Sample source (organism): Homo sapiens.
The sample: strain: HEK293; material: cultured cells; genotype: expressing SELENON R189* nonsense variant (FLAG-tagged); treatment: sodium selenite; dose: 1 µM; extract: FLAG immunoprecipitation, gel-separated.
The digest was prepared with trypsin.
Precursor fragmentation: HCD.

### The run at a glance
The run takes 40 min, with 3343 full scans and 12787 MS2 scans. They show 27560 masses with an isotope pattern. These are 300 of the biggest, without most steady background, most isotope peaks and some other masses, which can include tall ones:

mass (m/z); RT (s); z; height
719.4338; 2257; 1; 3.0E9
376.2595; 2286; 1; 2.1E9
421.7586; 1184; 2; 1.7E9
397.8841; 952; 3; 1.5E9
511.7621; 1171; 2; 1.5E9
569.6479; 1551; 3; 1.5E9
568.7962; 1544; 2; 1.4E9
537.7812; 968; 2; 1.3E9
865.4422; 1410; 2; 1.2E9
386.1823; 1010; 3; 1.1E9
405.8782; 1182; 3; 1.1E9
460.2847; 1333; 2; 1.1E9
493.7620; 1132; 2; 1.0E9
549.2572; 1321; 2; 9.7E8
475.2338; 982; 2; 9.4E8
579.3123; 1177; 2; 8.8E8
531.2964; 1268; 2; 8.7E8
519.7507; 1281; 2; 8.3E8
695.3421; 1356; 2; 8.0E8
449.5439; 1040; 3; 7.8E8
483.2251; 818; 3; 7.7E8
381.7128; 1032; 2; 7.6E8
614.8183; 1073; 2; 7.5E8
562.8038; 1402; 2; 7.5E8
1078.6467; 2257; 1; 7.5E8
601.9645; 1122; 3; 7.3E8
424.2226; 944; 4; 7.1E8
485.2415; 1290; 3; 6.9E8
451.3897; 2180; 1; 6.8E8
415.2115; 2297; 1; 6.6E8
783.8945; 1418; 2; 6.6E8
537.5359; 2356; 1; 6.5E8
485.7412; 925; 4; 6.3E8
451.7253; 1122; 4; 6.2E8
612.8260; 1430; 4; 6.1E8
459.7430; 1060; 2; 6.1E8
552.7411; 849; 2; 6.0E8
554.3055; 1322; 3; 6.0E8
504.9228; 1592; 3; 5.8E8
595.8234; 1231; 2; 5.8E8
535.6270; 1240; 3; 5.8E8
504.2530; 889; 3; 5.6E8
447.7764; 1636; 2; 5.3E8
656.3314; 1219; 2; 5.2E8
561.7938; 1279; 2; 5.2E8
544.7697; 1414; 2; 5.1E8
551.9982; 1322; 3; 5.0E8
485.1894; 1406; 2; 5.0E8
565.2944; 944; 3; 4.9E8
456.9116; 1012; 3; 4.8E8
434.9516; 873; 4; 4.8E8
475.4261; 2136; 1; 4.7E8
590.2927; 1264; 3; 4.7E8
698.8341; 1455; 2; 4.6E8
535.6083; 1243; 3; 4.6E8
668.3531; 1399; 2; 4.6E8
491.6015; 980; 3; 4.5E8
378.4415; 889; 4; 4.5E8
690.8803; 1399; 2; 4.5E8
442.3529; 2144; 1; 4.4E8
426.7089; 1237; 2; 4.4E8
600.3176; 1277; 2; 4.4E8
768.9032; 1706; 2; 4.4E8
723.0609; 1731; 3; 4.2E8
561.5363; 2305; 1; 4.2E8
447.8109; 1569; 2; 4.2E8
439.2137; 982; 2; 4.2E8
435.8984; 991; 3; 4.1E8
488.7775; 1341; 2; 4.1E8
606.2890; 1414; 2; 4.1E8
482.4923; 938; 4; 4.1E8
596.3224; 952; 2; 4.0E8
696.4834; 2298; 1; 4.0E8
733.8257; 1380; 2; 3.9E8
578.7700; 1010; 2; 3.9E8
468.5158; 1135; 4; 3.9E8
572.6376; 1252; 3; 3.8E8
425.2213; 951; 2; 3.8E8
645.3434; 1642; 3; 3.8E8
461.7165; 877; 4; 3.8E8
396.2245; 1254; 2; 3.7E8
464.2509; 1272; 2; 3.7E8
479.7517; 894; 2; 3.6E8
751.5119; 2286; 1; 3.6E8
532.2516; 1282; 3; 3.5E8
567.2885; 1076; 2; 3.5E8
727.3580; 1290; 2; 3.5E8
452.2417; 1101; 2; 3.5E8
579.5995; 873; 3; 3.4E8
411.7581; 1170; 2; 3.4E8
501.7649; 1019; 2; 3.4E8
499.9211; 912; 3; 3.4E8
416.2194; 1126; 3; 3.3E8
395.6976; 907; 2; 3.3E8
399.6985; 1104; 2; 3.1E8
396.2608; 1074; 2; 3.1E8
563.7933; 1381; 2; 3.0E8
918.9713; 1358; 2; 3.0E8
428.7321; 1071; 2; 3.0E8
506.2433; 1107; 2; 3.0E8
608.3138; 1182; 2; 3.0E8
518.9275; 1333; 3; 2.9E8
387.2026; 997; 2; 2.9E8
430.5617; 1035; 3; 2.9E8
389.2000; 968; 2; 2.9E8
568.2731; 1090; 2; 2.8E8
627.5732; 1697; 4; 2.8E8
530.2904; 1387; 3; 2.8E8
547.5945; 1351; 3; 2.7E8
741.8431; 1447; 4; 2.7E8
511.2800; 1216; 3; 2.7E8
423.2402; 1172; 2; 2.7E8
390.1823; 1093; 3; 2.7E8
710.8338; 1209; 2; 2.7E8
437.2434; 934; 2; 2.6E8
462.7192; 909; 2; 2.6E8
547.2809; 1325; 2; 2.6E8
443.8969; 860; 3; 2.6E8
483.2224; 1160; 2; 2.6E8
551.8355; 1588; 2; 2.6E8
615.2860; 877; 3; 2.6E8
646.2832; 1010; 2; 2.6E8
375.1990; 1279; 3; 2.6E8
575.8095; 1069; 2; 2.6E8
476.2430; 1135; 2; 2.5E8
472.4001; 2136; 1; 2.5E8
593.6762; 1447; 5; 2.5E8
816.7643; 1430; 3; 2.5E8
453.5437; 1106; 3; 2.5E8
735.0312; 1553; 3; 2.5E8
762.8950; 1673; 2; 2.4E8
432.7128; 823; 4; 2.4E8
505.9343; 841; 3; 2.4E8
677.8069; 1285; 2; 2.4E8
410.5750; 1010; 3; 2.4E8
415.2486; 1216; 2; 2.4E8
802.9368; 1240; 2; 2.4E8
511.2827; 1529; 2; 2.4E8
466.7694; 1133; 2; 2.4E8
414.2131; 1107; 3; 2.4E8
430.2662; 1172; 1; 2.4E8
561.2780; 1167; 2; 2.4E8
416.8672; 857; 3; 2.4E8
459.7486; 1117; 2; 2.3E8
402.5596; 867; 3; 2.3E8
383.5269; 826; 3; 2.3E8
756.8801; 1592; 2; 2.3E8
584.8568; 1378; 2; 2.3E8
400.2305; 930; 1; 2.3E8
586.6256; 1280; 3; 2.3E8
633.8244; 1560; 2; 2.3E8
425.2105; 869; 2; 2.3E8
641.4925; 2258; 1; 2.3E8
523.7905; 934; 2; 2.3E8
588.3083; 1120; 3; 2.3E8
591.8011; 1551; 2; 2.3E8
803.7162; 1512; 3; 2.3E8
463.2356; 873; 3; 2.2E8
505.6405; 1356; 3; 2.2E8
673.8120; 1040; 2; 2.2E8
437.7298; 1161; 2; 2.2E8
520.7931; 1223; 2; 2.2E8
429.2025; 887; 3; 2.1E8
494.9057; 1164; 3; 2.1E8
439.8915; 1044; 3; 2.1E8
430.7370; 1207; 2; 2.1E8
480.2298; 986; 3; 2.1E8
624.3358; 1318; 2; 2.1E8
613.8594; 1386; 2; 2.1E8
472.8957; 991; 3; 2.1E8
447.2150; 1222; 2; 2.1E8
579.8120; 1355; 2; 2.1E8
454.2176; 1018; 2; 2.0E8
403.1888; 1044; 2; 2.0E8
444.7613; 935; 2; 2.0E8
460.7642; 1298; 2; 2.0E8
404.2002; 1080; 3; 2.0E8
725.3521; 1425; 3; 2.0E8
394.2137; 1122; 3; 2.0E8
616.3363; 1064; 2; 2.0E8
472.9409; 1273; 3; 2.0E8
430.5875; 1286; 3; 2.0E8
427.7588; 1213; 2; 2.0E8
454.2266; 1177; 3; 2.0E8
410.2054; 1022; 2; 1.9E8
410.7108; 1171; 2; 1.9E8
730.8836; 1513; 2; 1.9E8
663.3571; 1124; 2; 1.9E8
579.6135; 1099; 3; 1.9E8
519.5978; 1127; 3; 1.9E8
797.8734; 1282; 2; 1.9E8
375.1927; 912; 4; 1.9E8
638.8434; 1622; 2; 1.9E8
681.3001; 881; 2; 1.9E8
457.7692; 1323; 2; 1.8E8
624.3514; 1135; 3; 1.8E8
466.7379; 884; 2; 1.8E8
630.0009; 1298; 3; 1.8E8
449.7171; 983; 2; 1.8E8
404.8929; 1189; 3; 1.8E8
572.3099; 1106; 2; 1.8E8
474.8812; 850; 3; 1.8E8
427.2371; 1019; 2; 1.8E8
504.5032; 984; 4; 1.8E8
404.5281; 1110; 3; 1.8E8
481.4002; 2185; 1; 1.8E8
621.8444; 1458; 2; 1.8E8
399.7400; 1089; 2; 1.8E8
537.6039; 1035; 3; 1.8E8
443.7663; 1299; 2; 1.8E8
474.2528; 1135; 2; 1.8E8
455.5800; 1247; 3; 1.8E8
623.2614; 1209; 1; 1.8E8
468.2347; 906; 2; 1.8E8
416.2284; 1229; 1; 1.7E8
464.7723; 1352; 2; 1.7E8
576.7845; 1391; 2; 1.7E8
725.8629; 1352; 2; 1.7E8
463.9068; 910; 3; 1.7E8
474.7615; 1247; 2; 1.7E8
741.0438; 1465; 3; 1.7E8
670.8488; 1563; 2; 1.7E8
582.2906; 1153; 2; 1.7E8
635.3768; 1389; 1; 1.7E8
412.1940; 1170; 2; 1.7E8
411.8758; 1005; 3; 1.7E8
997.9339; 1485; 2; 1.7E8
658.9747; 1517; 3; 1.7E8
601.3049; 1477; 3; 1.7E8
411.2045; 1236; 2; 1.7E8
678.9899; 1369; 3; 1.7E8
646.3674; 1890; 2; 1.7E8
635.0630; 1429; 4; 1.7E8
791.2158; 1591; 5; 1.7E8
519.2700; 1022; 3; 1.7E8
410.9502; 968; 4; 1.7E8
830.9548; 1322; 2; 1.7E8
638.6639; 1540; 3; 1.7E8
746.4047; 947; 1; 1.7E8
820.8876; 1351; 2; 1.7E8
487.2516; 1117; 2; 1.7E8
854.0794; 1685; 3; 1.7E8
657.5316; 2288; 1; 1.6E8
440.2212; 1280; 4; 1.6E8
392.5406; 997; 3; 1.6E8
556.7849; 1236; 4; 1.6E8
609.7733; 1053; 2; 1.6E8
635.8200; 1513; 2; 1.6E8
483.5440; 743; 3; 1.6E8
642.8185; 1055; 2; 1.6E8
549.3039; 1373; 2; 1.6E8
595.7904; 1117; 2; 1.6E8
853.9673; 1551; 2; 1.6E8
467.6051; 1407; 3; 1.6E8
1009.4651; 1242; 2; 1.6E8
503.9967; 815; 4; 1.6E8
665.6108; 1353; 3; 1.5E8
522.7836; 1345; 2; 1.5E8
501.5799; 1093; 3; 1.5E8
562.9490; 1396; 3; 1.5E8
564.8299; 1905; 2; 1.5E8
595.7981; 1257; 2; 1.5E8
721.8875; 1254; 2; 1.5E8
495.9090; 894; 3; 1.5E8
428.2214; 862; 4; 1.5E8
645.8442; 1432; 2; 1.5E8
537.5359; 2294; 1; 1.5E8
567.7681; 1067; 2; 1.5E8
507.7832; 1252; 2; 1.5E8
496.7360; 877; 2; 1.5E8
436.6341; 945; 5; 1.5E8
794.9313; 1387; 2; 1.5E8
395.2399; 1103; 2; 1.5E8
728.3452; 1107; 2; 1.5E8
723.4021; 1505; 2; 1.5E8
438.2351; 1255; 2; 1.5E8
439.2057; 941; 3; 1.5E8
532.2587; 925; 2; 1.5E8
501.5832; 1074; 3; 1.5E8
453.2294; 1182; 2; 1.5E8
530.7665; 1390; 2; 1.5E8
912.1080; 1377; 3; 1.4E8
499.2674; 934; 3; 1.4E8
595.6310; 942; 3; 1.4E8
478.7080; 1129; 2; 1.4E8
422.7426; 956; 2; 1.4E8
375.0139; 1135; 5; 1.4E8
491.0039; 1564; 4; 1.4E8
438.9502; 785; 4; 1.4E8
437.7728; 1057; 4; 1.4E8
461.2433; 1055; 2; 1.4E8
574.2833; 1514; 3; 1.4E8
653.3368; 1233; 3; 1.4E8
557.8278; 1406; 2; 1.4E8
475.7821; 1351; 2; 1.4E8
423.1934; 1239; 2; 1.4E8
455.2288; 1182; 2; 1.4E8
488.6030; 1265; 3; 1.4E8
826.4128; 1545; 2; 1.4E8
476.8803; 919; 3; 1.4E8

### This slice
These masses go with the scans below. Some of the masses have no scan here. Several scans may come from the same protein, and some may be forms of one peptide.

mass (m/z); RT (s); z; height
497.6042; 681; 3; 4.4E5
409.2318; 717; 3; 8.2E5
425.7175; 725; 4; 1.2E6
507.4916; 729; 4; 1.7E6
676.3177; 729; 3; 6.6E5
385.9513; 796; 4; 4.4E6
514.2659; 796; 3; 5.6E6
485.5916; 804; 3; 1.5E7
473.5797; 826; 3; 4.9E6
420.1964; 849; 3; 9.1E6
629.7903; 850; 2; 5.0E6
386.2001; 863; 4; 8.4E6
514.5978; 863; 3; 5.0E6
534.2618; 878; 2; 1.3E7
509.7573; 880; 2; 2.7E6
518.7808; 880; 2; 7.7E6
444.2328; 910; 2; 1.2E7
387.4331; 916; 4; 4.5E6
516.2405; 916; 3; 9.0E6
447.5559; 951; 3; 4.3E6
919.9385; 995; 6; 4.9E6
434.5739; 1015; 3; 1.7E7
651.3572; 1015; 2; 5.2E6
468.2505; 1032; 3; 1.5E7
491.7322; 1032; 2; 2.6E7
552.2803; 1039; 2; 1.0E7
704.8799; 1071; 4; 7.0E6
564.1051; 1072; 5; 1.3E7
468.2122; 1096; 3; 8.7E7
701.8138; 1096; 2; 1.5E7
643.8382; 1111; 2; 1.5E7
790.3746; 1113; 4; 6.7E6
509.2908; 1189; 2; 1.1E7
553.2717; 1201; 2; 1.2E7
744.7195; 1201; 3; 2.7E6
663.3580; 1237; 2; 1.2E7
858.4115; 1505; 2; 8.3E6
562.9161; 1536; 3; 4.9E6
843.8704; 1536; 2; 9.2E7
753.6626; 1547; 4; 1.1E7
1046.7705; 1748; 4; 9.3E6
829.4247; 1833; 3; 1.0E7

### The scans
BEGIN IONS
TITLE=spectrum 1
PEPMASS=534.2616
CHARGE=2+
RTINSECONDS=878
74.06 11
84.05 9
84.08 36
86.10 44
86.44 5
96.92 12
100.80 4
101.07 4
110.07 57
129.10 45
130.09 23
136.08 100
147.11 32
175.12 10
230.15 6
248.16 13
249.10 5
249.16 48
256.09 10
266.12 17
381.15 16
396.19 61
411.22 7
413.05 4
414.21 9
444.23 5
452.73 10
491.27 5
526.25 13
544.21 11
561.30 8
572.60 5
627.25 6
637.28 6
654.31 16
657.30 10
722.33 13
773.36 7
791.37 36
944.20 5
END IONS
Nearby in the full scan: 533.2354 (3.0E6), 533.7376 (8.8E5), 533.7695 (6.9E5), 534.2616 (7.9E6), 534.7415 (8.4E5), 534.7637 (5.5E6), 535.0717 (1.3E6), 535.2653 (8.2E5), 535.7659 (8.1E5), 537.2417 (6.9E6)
Peak annotations: y1+ = 147.11, y2+ = 248.16, y3+ = 411.22, y4+ = 526.25, y5+ = 654.31, y6+ = 791.37, y6++ = 396.19, y7++ = 452.73, b3+ = 414.21, b5+ = 657.30, y1-H2O+ = 129.10, y1-NH3+ = 130.09, y2-H2O+ = 230.15, y5-NH3+ = 637.28, y6-H2O+ = 773.36, a2+ = 249.16, internal HQ = 266.12, internal HQN[Deamidated] = 381.15, internal HQN[Deamidated]Y = 544.21, imm(T) = 74.06, imm(Q-NH3) = 84.05, imm(K-NH3) = 84.08, imm(L/I) = 86.10, imm(Q) = 101.07, imm(H) = 110.07, imm(Y) = 136.08
Top candidate: YIHQN[Deamidated]YTK
Conf.: almost certain
From: Procollagen-lysine,2-oxoglutarate 5-dioxygenase 1 (PLOD1, Q02809)

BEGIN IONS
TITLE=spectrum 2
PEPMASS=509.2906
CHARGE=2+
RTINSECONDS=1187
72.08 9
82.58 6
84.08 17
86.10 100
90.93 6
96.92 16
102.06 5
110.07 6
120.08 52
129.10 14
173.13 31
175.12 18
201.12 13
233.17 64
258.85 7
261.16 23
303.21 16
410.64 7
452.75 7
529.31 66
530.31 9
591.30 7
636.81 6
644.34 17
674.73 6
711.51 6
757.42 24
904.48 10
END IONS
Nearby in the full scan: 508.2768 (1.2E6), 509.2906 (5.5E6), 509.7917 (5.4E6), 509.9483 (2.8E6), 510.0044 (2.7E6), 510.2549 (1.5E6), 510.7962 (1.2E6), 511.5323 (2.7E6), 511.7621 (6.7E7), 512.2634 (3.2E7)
Peak annotations: y1+ = 175.12, y2+ = 303.21, y4+ = 529.31, y5+ = 644.34, y6+ = 757.42, y7++ = 452.75, b2+ = 261.16, a2+ = 233.17, imm(K-NH3) = 84.08, imm(L/I) = 86.10, imm(E) = 102.06, imm(F) = 120.08
Top candidate: IFLDPEKR
Conf.: almost certain
From: Procollagen-lysine,2-oxoglutarate 5-dioxygenase 1 (PLOD1, Q02809)

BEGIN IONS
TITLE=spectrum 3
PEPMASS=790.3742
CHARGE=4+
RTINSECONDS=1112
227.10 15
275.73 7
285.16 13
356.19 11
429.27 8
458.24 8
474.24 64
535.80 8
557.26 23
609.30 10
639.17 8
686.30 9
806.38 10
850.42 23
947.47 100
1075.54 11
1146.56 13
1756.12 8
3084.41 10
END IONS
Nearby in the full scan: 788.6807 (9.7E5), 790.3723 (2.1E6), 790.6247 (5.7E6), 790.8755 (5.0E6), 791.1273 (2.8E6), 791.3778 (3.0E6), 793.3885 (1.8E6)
Peak annotations: y4+ = 458.24, y8+ = 850.42, y9+ = 947.47, y9++ = 474.24, y10+ = 1075.54, y11+ = 1146.56, y12++ = 609.30, y30-NH3+ = 3084.41, internal PE = 227.10, internal GQV = 285.16, internal GQVA = 356.19, internal PETTQ = 557.26
Top candidate: GMPETTQPDKQC[Carbamidomethyl]GQVAAAAAAQPPASHGPER
Conf.: about even
From: BAG family molecular chaperone regulator 3 (BAG3, O95817), if the peptide is right

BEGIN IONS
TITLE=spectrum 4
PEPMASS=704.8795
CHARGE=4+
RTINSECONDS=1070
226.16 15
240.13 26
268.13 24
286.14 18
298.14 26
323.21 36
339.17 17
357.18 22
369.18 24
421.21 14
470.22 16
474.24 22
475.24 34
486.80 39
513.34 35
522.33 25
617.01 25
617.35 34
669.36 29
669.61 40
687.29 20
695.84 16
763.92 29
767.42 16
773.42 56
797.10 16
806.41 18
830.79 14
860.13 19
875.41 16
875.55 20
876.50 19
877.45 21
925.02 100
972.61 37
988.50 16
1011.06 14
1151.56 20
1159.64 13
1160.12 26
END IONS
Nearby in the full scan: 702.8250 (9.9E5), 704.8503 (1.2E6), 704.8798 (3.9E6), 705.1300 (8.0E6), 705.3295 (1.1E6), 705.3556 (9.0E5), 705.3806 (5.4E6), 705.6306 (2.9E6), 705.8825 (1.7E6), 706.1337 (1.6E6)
Peak annotations: y5+ = 513.34, y8+ = 875.55, y9+ = 972.61, y9++ = 486.80, y10++ = 522.33, y15++ = 763.92, y17++ = 876.50, y18++ = 925.02, y18+++ = 617.01, y20++ = 1011.06, y23++ = 1159.64, y23+++ = 773.42, y24+++ = 797.10, y25+++ = 830.79, y27++++ = 669.36, b3+ = 240.13, internal PK = 226.16, internal PST-H2O = 268.13, internal PST = 286.14, internal PAE = 298.14, internal PPK = 323.21, internal APST = 357.18, internal APAE = 369.18, internal PAEAT = 470.22, y18+++ 13C = 617.35, y27++++ 13C = 669.61
Top candidate: AAPSTAPAEATPPKPGEAEAPPKHPGVLK
Conf.: highly likely
From: BAG family molecular chaperone regulator 3 (BAG3, O95817)

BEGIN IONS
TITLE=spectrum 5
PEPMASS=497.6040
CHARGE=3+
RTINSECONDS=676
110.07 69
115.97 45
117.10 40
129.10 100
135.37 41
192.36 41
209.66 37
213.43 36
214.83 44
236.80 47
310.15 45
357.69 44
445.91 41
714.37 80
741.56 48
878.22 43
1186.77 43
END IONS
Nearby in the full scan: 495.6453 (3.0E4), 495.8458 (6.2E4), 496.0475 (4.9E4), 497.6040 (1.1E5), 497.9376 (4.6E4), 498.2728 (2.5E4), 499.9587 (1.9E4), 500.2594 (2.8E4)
Peak annotations: y6+ = 714.37, y6++ = 357.69, b3+ = 310.15, imm(H) = 110.07
Top candidate: ATHPNKKPFTGHR
Conf.: about even
From: E3 ubiquitin-protein ligase Midline-1 (MID1, O15344), if the peptide is right

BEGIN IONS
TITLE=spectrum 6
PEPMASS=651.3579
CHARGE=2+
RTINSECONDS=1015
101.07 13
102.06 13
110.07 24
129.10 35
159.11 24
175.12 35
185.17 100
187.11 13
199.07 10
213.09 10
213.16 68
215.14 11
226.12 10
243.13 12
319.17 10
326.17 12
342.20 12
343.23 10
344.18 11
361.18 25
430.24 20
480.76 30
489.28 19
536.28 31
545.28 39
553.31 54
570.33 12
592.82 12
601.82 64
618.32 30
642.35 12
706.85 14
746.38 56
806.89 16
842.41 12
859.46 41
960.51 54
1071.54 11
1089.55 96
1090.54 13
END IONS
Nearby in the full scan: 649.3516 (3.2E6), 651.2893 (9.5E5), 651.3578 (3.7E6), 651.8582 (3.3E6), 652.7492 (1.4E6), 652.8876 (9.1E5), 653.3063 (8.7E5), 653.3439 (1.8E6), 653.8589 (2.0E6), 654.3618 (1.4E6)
Peak annotations: y1+ = 175.12, y3+ = 361.18, y4+ = 489.28, y5+ = 618.32, y6+ = 746.38, y7+ = 859.46, y7++ = 430.24, y8+ = 960.51, y8++ = 480.76, y9+ = 1089.55, y9++ = 545.28, y10++ = 601.82, b2+ = 213.16, b3+ = 342.20, y9-H2O+ = 1071.54, y9-H2O++ = 536.28, y10-H2O++ = 592.82, a2+ = 185.17, prec-H2O++ = 642.35, internal TL = 215.14, internal LE = 243.13, internal LET-H2O = 326.17, internal LET = 344.18, imm(Q) = 101.07, imm(E) = 102.06
Top candidate: VLETLQEKGER
Conf.: almost certain
From: Glutamate--cysteine ligase catalytic subunit (GCLC, P48506)

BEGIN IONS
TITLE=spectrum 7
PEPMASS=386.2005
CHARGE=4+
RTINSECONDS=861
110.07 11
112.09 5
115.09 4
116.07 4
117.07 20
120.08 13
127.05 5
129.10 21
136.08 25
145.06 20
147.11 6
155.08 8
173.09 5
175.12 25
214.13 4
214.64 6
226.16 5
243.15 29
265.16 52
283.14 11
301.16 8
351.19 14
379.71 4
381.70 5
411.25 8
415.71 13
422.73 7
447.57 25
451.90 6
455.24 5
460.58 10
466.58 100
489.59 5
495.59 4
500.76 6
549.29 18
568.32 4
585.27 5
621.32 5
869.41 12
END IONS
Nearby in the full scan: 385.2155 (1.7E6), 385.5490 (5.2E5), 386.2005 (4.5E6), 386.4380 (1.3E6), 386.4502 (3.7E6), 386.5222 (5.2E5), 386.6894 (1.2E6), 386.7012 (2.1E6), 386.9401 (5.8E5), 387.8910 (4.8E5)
Peak annotations: y1+ = 175.12, y3++ = 214.64, y4++ = 265.16, y6++ = 351.19, y7++ = 415.71, y9++ = 500.76, y10++ = 549.29, y12+++ = 447.57, y13+++ = 466.58, y14+++ = 495.59, b2+ = 145.06, y3-NH3+ = 411.25, b2-H2O+ = 127.05, a2+ = 117.07, prec-H2O++++ = 381.70, internal PG = 155.08, internal GSR = 301.16, imm(R-NH3) = 112.09
Top candidate: GSGSRPGIEGDTPRR
Conf.: almost certain
From: Isoform LCRMP-4 of Dihydropyrimidinase-related protein 3 (DPYSL3, Q14195-2)

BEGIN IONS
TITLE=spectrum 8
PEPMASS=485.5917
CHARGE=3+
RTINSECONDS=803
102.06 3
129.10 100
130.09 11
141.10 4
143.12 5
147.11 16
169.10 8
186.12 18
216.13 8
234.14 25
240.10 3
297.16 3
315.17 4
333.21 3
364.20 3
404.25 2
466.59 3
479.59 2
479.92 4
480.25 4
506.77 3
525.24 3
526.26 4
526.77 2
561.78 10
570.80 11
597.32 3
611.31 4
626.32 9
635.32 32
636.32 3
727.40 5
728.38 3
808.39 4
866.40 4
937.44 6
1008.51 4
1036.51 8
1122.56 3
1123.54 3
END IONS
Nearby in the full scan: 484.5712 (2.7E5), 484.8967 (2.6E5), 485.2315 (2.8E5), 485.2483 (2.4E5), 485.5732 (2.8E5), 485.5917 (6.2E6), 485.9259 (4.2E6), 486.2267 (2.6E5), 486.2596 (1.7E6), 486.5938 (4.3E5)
Peak annotations: y1+ = 147.11, y2+ = 234.14, y3+ = 333.21, y4+ = 404.25, y7+ = 727.40, y7++ = 364.20, y9++ = 506.77, y10++ = 570.80, y11++ = 635.32, y12+++ = 466.59, b2+ = 186.12, b3+ = 315.17, b9++ = 526.26, b10+ = 1122.56, b10++ = 561.78, b11++ = 611.31, y1-H2O+ = 129.10, y1-NH3+ = 130.09, y2-H2O+ = 216.13, y11-H2O++ = 626.32, b2-NH3+ = 169.10, b3-H2O+ = 297.16, b7-NH3+ = 808.39, prec-H2O+++ = 479.59, prec-NH3+++ = 479.92, imm(E) = 102.06, prec-NH3+++ 13C = 480.25
Top candidate: GKEQERPPEAVSK
Conf.: almost certain
From: Nuclear speckle splicing regulatory protein 1 (NSRP1, Q9H0G5)

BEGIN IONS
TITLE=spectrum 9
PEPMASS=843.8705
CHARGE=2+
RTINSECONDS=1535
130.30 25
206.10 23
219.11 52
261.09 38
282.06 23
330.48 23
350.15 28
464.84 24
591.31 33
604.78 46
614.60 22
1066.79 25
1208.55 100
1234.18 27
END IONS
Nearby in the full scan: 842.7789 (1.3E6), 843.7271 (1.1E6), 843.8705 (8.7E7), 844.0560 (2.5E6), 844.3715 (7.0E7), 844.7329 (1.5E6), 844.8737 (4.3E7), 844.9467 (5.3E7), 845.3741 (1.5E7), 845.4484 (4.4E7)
Peak annotations: y5+ = 591.31, y10+ = 1208.55, y10++ = 604.78, b2+ = 219.11, b3+ = 350.15, internal ME = 261.09
Top candidate: FAMEPEEFDSDTLR
Conf.: highly likely
From: Protein disulfide-isomerase A4 (PDIA4, P13667)

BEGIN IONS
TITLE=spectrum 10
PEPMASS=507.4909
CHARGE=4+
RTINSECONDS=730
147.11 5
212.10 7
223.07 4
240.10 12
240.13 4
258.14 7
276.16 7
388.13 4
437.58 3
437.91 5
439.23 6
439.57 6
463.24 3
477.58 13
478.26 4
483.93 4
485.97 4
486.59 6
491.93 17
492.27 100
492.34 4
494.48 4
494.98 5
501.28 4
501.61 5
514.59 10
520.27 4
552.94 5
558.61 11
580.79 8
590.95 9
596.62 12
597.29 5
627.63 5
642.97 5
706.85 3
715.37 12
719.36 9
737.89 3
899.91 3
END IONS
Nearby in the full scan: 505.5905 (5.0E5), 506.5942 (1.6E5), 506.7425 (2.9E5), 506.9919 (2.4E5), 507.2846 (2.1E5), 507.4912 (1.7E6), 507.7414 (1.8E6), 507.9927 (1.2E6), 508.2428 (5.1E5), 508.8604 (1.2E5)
Peak annotations: y1+ = 147.11, y2+ = 276.16, y6+ = 719.36, y10++ = 580.79, y11+++ = 439.57, y12+++ = 477.58, y13+++ = 520.27, y14+++ = 558.61, y15+++ = 596.62, b2+ = 240.10, y2-H2O+ = 258.14, b2-NH3+ = 223.07, a2+ = 212.10
Top candidate: [Gln->pyro-Glu]-QQNDQNRPSEKGEKEEK
Conf.: almost certain
From: Nuclear speckle splicing regulatory protein 1 (NSRP1, Q9H0G5)

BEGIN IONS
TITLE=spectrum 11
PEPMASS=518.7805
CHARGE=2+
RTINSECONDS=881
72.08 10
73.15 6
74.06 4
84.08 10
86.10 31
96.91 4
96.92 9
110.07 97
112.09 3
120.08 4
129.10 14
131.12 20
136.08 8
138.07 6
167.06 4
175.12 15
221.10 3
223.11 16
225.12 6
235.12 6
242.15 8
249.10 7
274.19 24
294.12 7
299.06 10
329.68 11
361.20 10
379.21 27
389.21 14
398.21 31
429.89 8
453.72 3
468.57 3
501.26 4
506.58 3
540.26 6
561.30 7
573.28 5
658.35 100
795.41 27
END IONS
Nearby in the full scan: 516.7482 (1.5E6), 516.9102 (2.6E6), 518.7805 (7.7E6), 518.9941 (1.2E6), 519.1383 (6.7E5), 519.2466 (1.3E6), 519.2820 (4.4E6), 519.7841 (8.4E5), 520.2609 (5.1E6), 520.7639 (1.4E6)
Peak annotations: y1+ = 175.12, y2+ = 274.19, y5+ = 561.30, y6+ = 658.35, y6++ = 329.68, y7+ = 795.41, y7++ = 398.21, b2+ = 242.15, b3+ = 379.21, y7-H2O++ = 389.21, y8-NH3++ = 453.72, b2-NH3+ = 225.12, b3-H2O+ = 361.20, internal HP = 235.12, imm(V) = 72.08, imm(L/I) = 86.10, imm(H) = 110.07, imm(R-NH3) = 112.09
Top candidate: LQHPSAEVR
Conf.: almost certain
From: HEAT repeat-containing protein 3 (HEATR3, Q7Z4Q2)

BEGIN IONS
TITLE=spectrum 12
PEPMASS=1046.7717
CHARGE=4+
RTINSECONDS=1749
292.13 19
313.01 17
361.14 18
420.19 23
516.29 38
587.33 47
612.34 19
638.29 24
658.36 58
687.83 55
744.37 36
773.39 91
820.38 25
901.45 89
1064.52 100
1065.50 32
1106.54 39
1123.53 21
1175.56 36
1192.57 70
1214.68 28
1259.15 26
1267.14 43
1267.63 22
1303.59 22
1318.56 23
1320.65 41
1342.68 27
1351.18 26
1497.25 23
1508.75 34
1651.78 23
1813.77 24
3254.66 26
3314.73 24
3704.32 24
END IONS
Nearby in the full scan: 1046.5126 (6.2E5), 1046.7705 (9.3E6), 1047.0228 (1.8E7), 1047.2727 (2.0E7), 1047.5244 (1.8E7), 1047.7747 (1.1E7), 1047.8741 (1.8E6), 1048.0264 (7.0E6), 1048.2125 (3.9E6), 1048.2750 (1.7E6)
Peak annotations: y4+ = 516.29, y5+ = 587.33, y6+ = 658.36, y7+ = 773.39, y8+ = 901.45, y9+ = 1064.52, y10+ = 1192.57, y11+ = 1320.65, y14+ = 1651.78, b11++ = 638.29, b12++ = 687.83, b13++ = 744.37, b23++ = 1267.14, b25++ = 1351.18, y10-NH3+ = 1175.56, y11-NH3+ = 1303.59, b25-NH3++ = 1342.68, internal YQ = 292.13, internal YQQ = 420.19
Top candidate: QVQEFLKDGDDVIIIGVFKGESDPAYQQYQDAANNLR
Conf.: highly likely
From: Protein disulfide-isomerase A4 (PDIA4, P13667)

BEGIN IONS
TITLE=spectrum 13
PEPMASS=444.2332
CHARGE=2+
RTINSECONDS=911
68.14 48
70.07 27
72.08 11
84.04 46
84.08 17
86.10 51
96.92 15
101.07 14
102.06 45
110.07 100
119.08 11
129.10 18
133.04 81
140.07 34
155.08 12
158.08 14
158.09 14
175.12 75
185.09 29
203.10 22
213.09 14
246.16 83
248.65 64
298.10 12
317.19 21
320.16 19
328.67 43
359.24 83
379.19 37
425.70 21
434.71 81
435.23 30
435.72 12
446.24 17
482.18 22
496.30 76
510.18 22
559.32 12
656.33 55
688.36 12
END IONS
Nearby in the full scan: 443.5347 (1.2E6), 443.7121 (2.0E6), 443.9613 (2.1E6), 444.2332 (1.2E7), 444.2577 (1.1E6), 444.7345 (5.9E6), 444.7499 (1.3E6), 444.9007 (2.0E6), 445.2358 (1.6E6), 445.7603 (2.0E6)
Peak annotations: y1+ = 175.12, y2+ = 246.16, y3+ = 317.19, y4+ = 446.24, y5+ = 559.32, y6+ = 688.36, y1-NH3+ = 158.09, a1+ = 101.07, prec-H2O++ = 435.23, prec-NH3++ = 435.72, imm(E-H2O) = 84.04, imm(L/I) = 86.10, imm(E) = 102.06
Top candidate: QAELEAAR
Conf.: almost certain
From: DnaJ homolog subfamily C member 2 (DNAJC2, Q99543) (or a close relative)

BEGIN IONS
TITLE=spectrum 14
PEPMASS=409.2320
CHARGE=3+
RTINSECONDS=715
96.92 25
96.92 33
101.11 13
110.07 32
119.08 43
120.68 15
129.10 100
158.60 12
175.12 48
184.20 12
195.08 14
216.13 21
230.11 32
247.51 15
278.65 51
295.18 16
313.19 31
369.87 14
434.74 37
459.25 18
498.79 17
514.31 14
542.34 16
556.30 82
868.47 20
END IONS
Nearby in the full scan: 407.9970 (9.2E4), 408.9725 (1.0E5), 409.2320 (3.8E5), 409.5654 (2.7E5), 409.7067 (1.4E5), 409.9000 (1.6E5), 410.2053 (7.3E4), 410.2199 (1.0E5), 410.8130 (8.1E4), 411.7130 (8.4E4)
Peak annotations: y1+ = 175.12, y3+ = 459.25, y4+ = 556.30, y4++ = 278.65, y7+ = 868.47, y7++ = 434.74, y8++ = 498.79, b2+ = 230.11, internal SK = 216.13, internal KPS-H2O = 295.18, internal KPS = 313.19, imm(K) = 101.11, imm(H) = 110.07
Top candidate: TQKPSKPFHR
Conf.: almost certain
From: Zinc finger CCHC domain-containing protein 7 (ZCCHC7, Q8N3Z6)

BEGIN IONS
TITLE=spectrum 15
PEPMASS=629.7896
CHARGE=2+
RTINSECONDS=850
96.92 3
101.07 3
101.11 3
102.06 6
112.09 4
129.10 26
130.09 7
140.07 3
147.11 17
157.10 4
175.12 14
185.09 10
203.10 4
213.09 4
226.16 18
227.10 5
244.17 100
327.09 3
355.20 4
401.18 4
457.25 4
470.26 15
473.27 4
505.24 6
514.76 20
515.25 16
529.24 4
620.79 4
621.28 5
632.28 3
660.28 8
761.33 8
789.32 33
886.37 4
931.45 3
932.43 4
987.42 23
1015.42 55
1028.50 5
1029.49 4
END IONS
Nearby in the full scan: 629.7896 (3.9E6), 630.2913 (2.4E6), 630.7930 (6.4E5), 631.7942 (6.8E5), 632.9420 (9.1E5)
Peak annotations: y1+ = 147.11, y2+ = 244.17, y4+ = 470.26, b3+ = 401.18, b4+ = 529.24, b5+ = 660.28, b6+ = 789.32, b7+ = 886.37, b8+ = 1015.42, y1-H2O+ = 129.10, y1-NH3+ = 130.09, y2-H2O+ = 226.16, y3-H2O+ = 355.20, a5+ = 632.28, a6+ = 761.33, a8+ = 987.42, prec-H2O++ = 620.79, prec-NH3++ = 621.28, internal EP = 227.10, imm(Q) = 101.07, imm(K) = 101.11, imm(E) = 102.06, imm(R-NH3) = 112.09
Top candidate: RDEQMEPEPK
Conf.: almost certain
From: Pentatricopeptide repeat-containing protein 1, mitochondrial (PTCD1, O75127)

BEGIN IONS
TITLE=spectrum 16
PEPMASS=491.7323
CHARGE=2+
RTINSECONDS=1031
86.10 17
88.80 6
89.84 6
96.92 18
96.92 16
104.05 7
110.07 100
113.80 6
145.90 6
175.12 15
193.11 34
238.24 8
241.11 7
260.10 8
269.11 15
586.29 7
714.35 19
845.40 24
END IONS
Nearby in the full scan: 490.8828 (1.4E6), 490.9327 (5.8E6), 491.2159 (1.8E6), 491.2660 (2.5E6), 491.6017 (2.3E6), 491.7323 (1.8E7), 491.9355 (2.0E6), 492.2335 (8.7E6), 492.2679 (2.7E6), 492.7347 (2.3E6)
Peak annotations: y1+ = 175.12, y4+ = 586.29, y5+ = 714.35, y6+ = 845.40, b2+ = 269.11, a2+ = 241.11, internal MQ = 260.10, imm(M) = 104.05, imm(H) = 110.07
Top candidate: HMQTFYR
Conf.: almost certain
From: Lariat debranching enzyme (DBR1, Q9UK59)

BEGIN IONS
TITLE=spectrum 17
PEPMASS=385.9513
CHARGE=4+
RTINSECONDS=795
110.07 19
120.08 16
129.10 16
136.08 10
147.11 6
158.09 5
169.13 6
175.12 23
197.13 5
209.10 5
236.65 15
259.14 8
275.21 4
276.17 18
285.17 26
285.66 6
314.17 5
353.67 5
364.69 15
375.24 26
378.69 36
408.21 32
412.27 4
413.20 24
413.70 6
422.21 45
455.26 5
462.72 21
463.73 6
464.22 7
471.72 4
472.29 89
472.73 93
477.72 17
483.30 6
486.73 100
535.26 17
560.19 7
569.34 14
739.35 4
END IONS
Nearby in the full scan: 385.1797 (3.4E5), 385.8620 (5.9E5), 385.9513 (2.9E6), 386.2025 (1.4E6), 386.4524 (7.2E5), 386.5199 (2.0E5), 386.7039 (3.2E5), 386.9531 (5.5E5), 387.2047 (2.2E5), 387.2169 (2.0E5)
Peak annotations: y1+ = 175.12, y2+ = 276.17, y3+ = 375.24, y4+ = 472.29, y4++ = 236.65, y5+ = 569.34, y5++ = 285.17, b4++ = 285.66, b5++ = 314.17, b6++ = 378.69, b7++ = 422.21, b8++ = 486.73, b9++ = 535.26, y1-NH3+ = 158.09, y2-NH3+ = 259.14, y4-NH3+ = 455.26, b6-NH3+ = 739.35, b7-H2O++ = 413.20, b7-NH3++ = 413.70, b8-H2O++ = 477.72, internal PV-CO = 169.13, internal PV = 197.13
Top candidate: RRQEGESEPPVTR
Conf.: almost certain
From: tRNA (uracil-5-)-methyltransferase homolog A (TRMT2A, Q8IZ69)

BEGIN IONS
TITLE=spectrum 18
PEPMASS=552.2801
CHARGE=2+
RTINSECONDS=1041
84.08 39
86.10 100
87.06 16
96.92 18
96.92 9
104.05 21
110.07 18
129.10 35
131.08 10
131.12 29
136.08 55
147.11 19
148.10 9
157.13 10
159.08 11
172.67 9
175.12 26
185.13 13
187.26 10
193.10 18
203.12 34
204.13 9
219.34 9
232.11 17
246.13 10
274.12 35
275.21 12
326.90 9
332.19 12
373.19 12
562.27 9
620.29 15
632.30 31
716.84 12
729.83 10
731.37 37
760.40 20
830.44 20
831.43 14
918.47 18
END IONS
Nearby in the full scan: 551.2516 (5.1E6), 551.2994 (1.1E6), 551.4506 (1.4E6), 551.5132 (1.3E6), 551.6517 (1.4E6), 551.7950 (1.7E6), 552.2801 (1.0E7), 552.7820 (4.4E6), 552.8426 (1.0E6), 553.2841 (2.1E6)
Peak annotations: y1+ = 147.11, y2+ = 204.13, y4+ = 332.19, y7+ = 632.30, y8+ = 731.37, y9+ = 830.44, b2+ = 274.12, b3+ = 373.19, y1-H2O+ = 129.10, a2+ = 246.13, imm(K-NH3) = 84.08, imm(L/I) = 86.10, imm(N) = 87.06
Top candidate: IC[Carbamidomethyl]VVGENGAGK
Conf.: almost certain
From: ATP-binding cassette sub-family F member 3 (ABCF3, Q9NUQ8)

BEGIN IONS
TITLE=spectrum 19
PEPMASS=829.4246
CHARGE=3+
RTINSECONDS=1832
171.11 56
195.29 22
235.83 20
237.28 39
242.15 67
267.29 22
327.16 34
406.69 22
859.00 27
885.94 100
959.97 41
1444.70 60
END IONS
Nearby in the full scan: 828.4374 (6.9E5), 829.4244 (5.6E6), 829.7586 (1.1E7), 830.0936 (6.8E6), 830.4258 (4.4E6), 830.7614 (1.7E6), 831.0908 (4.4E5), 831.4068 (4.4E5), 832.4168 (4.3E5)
Peak annotations: y11+ = 1444.70, y14++ = 885.94, b2+ = 171.11, b3+ = 242.15, internal PQT = 327.16
Top candidate: AVAVDLFPQTPHC[Carbamidomethyl]EMLILFER
Conf.: about even
From: tRNA (uracil-5-)-methyltransferase homolog A (TRMT2A, Q8IZ69), if the peptide is right

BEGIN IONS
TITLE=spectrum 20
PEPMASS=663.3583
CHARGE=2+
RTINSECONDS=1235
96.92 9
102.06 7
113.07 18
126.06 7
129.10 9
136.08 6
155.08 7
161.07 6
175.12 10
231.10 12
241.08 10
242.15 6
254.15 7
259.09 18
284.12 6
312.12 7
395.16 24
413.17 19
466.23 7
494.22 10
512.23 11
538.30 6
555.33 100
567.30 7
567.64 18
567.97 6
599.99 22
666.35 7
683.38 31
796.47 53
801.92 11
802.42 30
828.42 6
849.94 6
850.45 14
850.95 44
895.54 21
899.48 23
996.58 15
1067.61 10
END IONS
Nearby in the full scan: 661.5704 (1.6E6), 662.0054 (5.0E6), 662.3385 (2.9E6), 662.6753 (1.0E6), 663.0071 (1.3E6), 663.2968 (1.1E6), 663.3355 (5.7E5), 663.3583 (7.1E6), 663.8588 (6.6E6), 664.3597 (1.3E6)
Peak annotations: y1+ = 175.12, y5+ = 555.33, y6+ = 683.38, y7+ = 796.47, y8+ = 895.54, y9+ = 996.58, y10+ = 1067.61, b2+ = 259.09, y5-NH3+ = 538.30, y6-NH3+ = 666.35, b2-H2O+ = 241.08, b3-H2O+ = 312.12, b4-H2O+ = 413.17, b5-H2O+ = 512.23, a1+ = 102.06, a2+ = 231.10, internal LQ = 242.15
Top candidate: EEATVLQPPVSR
Conf.: almost certain
From: Pentatricopeptide repeat-containing protein 1, mitochondrial (PTCD1, O75127)

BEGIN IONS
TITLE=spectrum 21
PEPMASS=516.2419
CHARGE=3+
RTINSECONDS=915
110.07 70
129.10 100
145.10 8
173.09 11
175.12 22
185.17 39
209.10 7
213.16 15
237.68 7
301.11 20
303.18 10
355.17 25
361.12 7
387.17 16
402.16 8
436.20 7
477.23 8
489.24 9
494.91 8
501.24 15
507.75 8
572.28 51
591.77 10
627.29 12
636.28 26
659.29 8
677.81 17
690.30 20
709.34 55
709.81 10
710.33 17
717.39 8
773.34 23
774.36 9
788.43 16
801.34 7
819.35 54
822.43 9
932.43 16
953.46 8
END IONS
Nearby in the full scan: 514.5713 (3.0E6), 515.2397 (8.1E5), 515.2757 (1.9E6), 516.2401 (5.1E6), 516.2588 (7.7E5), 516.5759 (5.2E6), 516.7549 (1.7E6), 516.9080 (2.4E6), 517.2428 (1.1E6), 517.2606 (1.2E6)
Peak annotations: y1+ = 175.12, y3+ = 436.20, y5+ = 636.28, y6+ = 773.34, y6++ = 387.17, y11++ = 659.29, y12++ = 709.81, y4-CH4SO+ = 501.24, y5-CH4SO+ = 572.28, y6-CH4SO+ = 709.34, y6-CH4SO++ = 355.17, y7-CH4SO+ = 822.43, y8-CH4SO+ = 953.46, y11-CH4SO++ = 627.29, y12-CH4SO++ = 677.81, prec-CH4SO+++ = 494.91, internal AND = 301.11, internal NDM = 361.12, internal TAND = 402.16, imm(H) = 110.07
Top candidate: KTANDMIHAENM[Oxidation]R
Conf.: almost certain
From: Moesin (MSN, P26038)

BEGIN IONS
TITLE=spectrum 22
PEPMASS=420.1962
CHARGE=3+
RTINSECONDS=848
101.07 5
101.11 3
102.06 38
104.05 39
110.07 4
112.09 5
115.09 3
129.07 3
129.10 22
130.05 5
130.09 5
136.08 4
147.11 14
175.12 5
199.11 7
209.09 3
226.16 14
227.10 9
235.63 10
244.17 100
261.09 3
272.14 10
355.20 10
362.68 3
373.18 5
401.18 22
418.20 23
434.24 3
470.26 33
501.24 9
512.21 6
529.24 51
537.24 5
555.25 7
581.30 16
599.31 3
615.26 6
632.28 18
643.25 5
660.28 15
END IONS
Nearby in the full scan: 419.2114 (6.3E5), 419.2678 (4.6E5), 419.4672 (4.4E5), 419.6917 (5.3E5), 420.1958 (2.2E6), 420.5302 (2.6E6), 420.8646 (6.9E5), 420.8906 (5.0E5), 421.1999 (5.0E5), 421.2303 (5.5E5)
The same neutral mass as scan 15, at another charge and at about the same time. Shared peaks include that scan's b3+, b4+, b5+, y1+, y2+ and y4+.
Peak annotations: y1+ = 147.11, y2+ = 244.17, y4+ = 470.26, y4++ = 235.63, y5+ = 599.31, b2+ = 272.14, b3+ = 401.18, b4+ = 529.24, b5+ = 660.28, y1-H2O+ = 129.10, y1-NH3+ = 130.09, y2-H2O+ = 226.16, y3-H2O+ = 355.20, y5-H2O+ = 581.30, b4-NH3+ = 512.21, b5-NH3+ = 643.25, a4+ = 501.24, a5+ = 632.28, internal EP-CO = 199.11, internal EP-H2O = 209.09, internal EP = 227.10, internal ME = 261.09, imm(Q) = 101.07, imm(K) = 101.11, imm(E) = 102.06, imm(M) = 104.05, imm(R-NH3) = 112.09
Top candidate: RDEQMEPEPK
Conf.: almost certain
From: Pentatricopeptide repeat-containing protein 1, mitochondrial (PTCD1, O75127)

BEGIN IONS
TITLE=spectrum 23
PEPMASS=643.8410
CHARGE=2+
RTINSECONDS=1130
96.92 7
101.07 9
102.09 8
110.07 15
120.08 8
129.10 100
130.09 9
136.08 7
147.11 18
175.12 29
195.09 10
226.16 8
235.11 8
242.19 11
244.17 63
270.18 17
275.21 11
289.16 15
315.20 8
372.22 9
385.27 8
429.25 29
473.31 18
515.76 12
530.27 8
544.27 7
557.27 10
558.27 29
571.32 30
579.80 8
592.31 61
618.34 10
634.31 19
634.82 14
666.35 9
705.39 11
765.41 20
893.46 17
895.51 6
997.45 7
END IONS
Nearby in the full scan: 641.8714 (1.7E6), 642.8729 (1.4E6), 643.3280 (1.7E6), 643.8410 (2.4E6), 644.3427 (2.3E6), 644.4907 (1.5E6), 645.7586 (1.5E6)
Peak annotations: y1+ = 175.12, y5+ = 618.34, y6+ = 765.41, y7+ = 893.46, y8++ = 515.76, y9++ = 544.27, y10++ = 579.80, imm(Q) = 101.07, imm(H) = 110.07, imm(F) = 120.08
Top candidate: KAGHQFGVTWR
Conf.: almost certain
From: Small ribosomal subunit protein mS39 (PTCD3, Q96EY7)

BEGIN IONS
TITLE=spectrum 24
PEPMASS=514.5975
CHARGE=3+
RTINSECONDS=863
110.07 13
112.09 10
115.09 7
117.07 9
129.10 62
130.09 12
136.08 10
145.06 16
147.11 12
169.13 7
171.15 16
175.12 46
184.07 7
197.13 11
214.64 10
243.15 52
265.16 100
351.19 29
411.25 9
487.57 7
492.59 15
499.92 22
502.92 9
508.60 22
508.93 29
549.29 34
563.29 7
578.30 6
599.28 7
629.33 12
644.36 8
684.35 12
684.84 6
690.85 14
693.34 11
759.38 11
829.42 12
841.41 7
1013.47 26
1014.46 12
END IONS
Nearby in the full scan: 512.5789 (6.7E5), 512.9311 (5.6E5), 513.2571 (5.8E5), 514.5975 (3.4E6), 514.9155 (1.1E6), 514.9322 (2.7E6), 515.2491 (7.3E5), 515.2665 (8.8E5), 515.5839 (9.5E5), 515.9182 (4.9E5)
Same neutral mass as scan 7, in a different charge state and at about the same time. Recurring here: scan 7's b2+, y1+, y3++, y4++, y6++ and y10++.
Peak annotations: y1+ = 175.12, y3++ = 214.64, y4++ = 265.16, y6++ = 351.19, y10++ = 549.29, b2+ = 145.06, b7+ = 599.28, b9+ = 841.41, b11+ = 1013.47, b14++ = 684.35, y3-NH3+ = 411.25, y13-NH3++ = 690.85, b3-H2O+ = 184.07, a2+ = 117.07, prec-H2O+++ = 508.60, prec-NH3+++ = 508.93, imm(R-NH3) = 112.09
Top candidate: GSGSRPGIEGDTPRR
Conf.: almost certain
From: Isoform LCRMP-4 of Dihydropyrimidinase-related protein 3 (DPYSL3, Q14195-2)

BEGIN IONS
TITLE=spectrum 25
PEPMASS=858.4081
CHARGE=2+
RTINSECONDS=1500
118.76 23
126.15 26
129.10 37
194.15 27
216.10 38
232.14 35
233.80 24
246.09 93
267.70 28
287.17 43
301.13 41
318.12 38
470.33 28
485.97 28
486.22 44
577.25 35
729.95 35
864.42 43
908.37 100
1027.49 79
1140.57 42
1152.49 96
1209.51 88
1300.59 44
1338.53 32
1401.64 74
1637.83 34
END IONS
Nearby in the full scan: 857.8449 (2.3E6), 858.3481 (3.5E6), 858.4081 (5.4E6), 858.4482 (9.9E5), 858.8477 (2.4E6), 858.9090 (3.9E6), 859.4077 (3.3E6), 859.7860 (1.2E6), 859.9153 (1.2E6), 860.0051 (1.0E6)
Peak annotations: y7+ = 864.42, y8+ = 1027.49, y9+ = 1140.57, y10+ = 1300.59, y11+ = 1401.64, b3+ = 216.10
Top candidate: ASGVTC[Carbamidomethyl]LYFVEEGQR
Conf.: highly likely
From: tRNA (uracil-5-)-methyltransferase homolog A (TRMT2A, Q8IZ69)
Another precursor seems to contribute: MGGMEGPFGGGMENMGR (2+, m/z 857.84): y2+ = 232.14, b3+ = 246.09, y9+ = 908.37, y11+ = 1152.49, y12+ = 1209.51

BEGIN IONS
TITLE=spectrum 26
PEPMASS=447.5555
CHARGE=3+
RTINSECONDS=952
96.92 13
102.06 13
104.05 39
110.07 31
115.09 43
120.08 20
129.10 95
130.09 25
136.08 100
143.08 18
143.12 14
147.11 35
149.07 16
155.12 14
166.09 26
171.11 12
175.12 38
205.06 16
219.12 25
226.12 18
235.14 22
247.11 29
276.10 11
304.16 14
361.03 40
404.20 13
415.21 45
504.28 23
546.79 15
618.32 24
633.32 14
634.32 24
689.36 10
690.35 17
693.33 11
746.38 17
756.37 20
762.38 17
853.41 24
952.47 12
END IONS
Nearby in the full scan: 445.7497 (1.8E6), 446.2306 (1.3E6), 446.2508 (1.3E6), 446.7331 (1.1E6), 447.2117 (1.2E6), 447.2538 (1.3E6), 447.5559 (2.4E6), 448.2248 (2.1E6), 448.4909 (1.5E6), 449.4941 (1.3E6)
Peak annotations: y1+ = 147.11, y6+ = 690.35, y7+ = 853.41, y8+ = 952.47, b2+ = 143.08, y1-H2O+ = 129.10, y1-NH3+ = 130.09, b6-H2O+ = 633.32, a2+ = 115.09, imm(M) = 104.05, imm(Y) = 136.08
Top candidate: AAVM[Oxidation]VYDDANKK
Conf.: highly likely
From: Protein enabled homolog (ENAH, Q8N8S7)

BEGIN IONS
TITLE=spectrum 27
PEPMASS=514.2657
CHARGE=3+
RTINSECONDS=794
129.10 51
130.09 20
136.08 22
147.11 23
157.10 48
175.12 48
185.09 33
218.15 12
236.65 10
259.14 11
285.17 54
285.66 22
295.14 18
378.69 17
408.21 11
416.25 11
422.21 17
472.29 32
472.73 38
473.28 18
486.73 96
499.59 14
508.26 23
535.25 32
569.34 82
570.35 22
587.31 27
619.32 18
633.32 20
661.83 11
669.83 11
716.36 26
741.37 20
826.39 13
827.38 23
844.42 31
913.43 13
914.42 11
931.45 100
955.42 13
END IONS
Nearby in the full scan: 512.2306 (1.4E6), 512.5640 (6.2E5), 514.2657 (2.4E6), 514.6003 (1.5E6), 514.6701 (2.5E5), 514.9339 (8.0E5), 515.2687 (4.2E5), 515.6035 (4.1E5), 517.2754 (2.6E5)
The same neutral mass as scan 17, in a different charge state and at about the same time. The peaks in common include scan 17's b7++, b8++, b9++, y1+, y4+, y4++, y5+ and y5++.
Peak annotations: y1+ = 175.12, y4+ = 472.29, y4++ = 236.65, y5+ = 569.34, y5++ = 285.17, b4++ = 285.66, b6++ = 378.69, b7++ = 422.21, b8++ = 486.73, b9++ = 535.25, b11++ = 633.32, y2-NH3+ = 259.14, b8-NH3+ = 955.42, prec-H2O+++ = 508.26
Top candidate: RRQEGESEPPVTR
Conf.: almost certain
From: tRNA (uracil-5-)-methyltransferase homolog A (TRMT2A, Q8IZ69)

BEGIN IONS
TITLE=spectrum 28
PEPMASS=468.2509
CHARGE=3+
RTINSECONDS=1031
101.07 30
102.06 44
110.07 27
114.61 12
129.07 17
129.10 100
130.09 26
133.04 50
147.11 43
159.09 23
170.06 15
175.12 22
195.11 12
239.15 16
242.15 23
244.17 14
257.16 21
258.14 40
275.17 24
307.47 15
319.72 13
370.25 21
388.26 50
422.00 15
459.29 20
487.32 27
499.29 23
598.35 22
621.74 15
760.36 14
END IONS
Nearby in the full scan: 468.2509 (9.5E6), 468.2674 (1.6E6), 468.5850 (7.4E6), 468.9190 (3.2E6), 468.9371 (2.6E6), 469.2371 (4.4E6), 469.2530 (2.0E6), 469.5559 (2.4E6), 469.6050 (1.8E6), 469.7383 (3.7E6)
Peak annotations: y1+ = 147.11, y2+ = 275.17, y3+ = 388.26, y4+ = 487.32, y4++ = 244.17, b2+ = 257.16, b3+ = 370.25, b4+ = 499.29, y1-H2O+ = 129.10, y1-NH3+ = 130.09, y2-NH3+ = 258.14, y5-NH3+ = 598.35, b2-H2O+ = 239.15, internal QL = 242.15, imm(Q) = 101.07, imm(E) = 102.06, imm(C(cam)) = 133.04
Top candidate: KQLEC[Carbamidomethyl]EQVLQK
Conf.: almost certain
From: tRNA (uracil-5-)-methyltransferase homolog A (TRMT2A, Q8IZ69)

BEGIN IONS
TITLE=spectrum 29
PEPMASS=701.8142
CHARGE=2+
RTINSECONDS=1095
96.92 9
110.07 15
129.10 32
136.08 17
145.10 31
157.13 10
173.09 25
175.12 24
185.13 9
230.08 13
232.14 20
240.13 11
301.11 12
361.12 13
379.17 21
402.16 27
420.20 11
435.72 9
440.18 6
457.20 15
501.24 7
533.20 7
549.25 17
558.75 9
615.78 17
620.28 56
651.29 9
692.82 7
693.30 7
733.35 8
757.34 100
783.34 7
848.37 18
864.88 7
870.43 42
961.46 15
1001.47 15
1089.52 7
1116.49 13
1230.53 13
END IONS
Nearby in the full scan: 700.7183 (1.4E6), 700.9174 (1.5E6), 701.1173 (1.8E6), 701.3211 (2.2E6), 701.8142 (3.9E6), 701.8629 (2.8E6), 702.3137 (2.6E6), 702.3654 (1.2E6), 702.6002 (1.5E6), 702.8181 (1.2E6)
Peak annotations: y1+ = 175.12, y3+ = 420.20, y4+ = 549.25, y5+ = 620.28, y6+ = 757.34, y6++ = 379.17, y7+ = 870.43, y7++ = 435.72, y8+ = 1001.47, y8++ = 501.24, y9+ = 1116.49, y9++ = 558.75, y10+ = 1230.53, y10++ = 615.78, y11++ = 651.29, b2+ = 173.09, b4+ = 402.16, b5+ = 533.20, a2+ = 145.10, prec-NH3++ = 693.30, internal ND = 230.08, internal AND = 301.11, internal NDM = 361.12, imm(H) = 110.07
Top candidate: TANDMIHAENMR
Conf.: almost certain
From: Moesin (MSN, P26038)

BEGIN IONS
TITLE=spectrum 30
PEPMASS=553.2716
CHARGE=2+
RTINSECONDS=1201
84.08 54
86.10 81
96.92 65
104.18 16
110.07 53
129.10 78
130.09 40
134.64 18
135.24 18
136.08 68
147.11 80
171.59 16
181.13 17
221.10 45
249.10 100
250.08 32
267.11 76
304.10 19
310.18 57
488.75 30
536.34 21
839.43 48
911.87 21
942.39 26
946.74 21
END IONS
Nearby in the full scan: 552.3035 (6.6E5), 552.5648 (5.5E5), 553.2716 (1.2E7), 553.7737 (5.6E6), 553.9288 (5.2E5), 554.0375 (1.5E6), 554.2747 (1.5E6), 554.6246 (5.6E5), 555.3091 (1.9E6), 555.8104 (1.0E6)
Peak annotations: y1+ = 147.11, y2+ = 310.18, y4+ = 536.34, y7+ = 839.43, y8++ = 488.75, b2+ = 267.11, y1-H2O+ = 129.10, y1-NH3+ = 130.09, b2-H2O+ = 249.10, internal MGD = 304.10, imm(K-NH3) = 84.08, imm(L/I) = 86.10, imm(H) = 110.07, imm(Y) = 136.08
Top candidate: EHMGDILYK
Conf.: almost certain
From: V-type proton ATPase catalytic subunit A (ATP6V1A, P38606)

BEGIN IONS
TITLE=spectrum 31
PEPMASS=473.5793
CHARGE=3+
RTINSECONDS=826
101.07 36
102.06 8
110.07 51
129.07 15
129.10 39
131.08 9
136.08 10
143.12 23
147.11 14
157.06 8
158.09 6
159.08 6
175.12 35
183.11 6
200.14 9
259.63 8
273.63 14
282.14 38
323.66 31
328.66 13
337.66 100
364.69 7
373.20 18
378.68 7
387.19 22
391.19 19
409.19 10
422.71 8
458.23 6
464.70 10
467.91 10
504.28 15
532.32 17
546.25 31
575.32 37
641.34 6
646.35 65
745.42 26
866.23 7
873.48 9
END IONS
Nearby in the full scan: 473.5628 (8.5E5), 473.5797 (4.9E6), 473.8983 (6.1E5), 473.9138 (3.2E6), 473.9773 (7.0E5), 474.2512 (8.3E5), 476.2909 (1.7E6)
Peak annotations: y1+ = 175.12, y3+ = 391.19, y4+ = 504.28, y5+ = 575.32, y6+ = 646.35, y7+ = 745.42, y8+ = 873.48, y11++ = 641.34, b3+ = 409.19, b4+ = 546.25, b4++ = 273.63, b5++ = 337.66, b6++ = 387.19, b7++ = 422.71, b8++ = 458.23, y1-NH3+ = 158.09, b5-H2O++ = 328.66, b6-NH3++ = 378.68, prec-NH3+++ = 467.91, imm(Q) = 101.07, imm(E) = 102.06, imm(H) = 110.07
Top candidate: HRDHQVAALSER
Conf.: almost certain
From: E3 ubiquitin-protein ligase Midline-1 (MID1, O15344)

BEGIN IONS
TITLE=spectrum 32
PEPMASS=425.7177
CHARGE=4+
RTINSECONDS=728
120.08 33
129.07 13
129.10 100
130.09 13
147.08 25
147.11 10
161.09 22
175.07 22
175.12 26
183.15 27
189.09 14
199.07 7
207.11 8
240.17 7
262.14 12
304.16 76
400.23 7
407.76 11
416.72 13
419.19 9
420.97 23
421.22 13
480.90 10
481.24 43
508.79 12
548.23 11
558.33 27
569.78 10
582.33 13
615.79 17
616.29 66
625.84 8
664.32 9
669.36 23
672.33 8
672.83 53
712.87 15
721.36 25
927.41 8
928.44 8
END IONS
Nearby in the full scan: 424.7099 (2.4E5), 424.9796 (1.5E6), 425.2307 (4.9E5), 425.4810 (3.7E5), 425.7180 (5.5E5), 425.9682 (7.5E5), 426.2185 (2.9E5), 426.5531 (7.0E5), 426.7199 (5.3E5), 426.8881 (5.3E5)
Peak annotations: y1+ = 147.11, y2+ = 262.14, y5+ = 558.33, y7++ = 407.76, y9++ = 508.79, y10++ = 582.33, y11++ = 625.84, y12++ = 669.36, y13++ = 712.87, b2+ = 189.09, y1-H2O+ = 129.10, y1-NH3+ = 130.09, a2+ = 161.09, imm(F) = 120.08
Top candidate: TSSSSSFSDKKPAKDK
Conf.: almost certain
From: Protein ENL (MLLT1, Q03111)

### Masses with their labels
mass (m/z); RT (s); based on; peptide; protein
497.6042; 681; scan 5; ATHPNKKPFTGHR (uncertain); MID1, if the peptide is right
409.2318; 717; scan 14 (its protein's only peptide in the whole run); TQKPSKPFHR; ZCCHC7 (rests on one peptide)
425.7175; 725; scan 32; TSSSSSFSDKKPAKDK; MLLT1
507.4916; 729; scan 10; [Gln->pyro-Glu]-QQNDQNRPSEKGEKEEK; NSRP1
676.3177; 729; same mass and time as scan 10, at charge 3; [Gln->pyro-Glu]-QQNDQNRPSEKGEKEEK; NSRP1
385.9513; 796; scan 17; RRQEGESEPPVTR; TRMT2A
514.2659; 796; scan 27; RRQEGESEPPVTR; TRMT2A
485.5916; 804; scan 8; GKEQERPPEAVSK; NSRP1
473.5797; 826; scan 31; HRDHQVAALSER; MID1
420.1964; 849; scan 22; RDEQMEPEPK; PTCD1
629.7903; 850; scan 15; RDEQMEPEPK; PTCD1
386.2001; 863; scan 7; GSGSRPGIEGDTPRR; DPYSL3
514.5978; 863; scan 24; GSGSRPGIEGDTPRR; DPYSL3
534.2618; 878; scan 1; YIHQN[Deamidated]YTK; PLOD1
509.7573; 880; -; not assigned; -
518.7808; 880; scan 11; LQHPSAEVR; HEATR3
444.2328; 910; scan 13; QAELEAAR; DNAJC2 (or a close relative)
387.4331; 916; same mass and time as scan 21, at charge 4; KTANDMIHAENM[Oxidation]R; MSN
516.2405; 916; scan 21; KTANDMIHAENM[Oxidation]R; MSN
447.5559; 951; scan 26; AAVM[Oxidation]VYDDANKK; ENAH
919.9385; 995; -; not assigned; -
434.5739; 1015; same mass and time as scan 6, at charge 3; VLETLQEKGER; GCLC
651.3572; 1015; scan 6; VLETLQEKGER; GCLC
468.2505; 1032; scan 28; KQLEC[Carbamidomethyl]EQVLQK; TRMT2A
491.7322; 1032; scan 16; HMQTFYR; DBR1
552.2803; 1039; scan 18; IC[Carbamidomethyl]VVGENGAGK; ABCF3
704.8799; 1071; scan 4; AAPSTAPAEATPPKPGEAEAPPKHPGVLK; BAG3
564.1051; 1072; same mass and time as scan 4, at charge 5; AAPSTAPAEATPPKPGEAEAPPKHPGVLK; BAG3
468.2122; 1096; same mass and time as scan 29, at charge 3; TANDMIHAENMR; MSN
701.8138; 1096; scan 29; TANDMIHAENMR; MSN
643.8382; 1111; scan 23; KAGHQFGVTWR; PTCD3
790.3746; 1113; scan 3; GMPETTQPDKQC[Carbamidomethyl]GQVAAAAAAQPPASHGPER (uncertain); BAG3, if the peptide is right
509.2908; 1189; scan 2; IFLDPEKR; PLOD1
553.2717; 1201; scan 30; EHMGDILYK; ATP6V1A
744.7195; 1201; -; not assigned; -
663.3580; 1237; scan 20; EEATVLQPPVSR; PTCD1
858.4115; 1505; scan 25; ASGVTC[Carbamidomethyl]LYFVEEGQR; TRMT2A
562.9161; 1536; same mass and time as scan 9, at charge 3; FAMEPEEFDSDTLR; PDIA4
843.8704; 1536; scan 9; FAMEPEEFDSDTLR; PDIA4
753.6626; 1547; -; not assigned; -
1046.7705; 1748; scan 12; QVQEFLKDGDDVIIIGVFKGESDPAYQQYQDAANNLR; PDIA4
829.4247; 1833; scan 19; AVAVDLFPQTPHC[Carbamidomethyl]EMLILFER (uncertain); TRMT2A, if the peptide is right

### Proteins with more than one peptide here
- Scans 1 and 2: 2 peptides of Procollagen-lysine,2-oxoglutarate 5-dioxygenase 1 (PLOD1, Q02809). These scans cover residues 186-193 and 534-541 of its 727 residues.
- Scans 8 and 10: 2 peptides of Nuclear speckle splicing regulatory protein 1 (NSRP1, Q9H0G5). These scans cover residues 397-413 and 510-522 of its 558 residues.
- Scans 9 and 12: 2 peptides of Protein disulfide-isomerase A4 (PDIA4, P13667). These scans cover residues 295-331 and 486-499 of its 645 residues.
- Scans 15, 20 and 22: 2 peptides of Pentatricopeptide repeat-containing protein 1, mitochondrial (PTCD1, O75127). These scans cover residues 118-127 and 349-360 of its 700 residues.
- Scans 17, 25, 27 and 28: 3 peptides of tRNA (uracil-5-)-methyltransferase homolog A (TRMT2A, Q8IZ69). These scans cover residues 155-167, 187-197 and 360-374 of its 625 residues. Scan 19 may belong here too.
- Scans 21 and 29: 2 peptides of Moesin (MSN, P26038). These scans cover residues 538-550 of its 577 residues.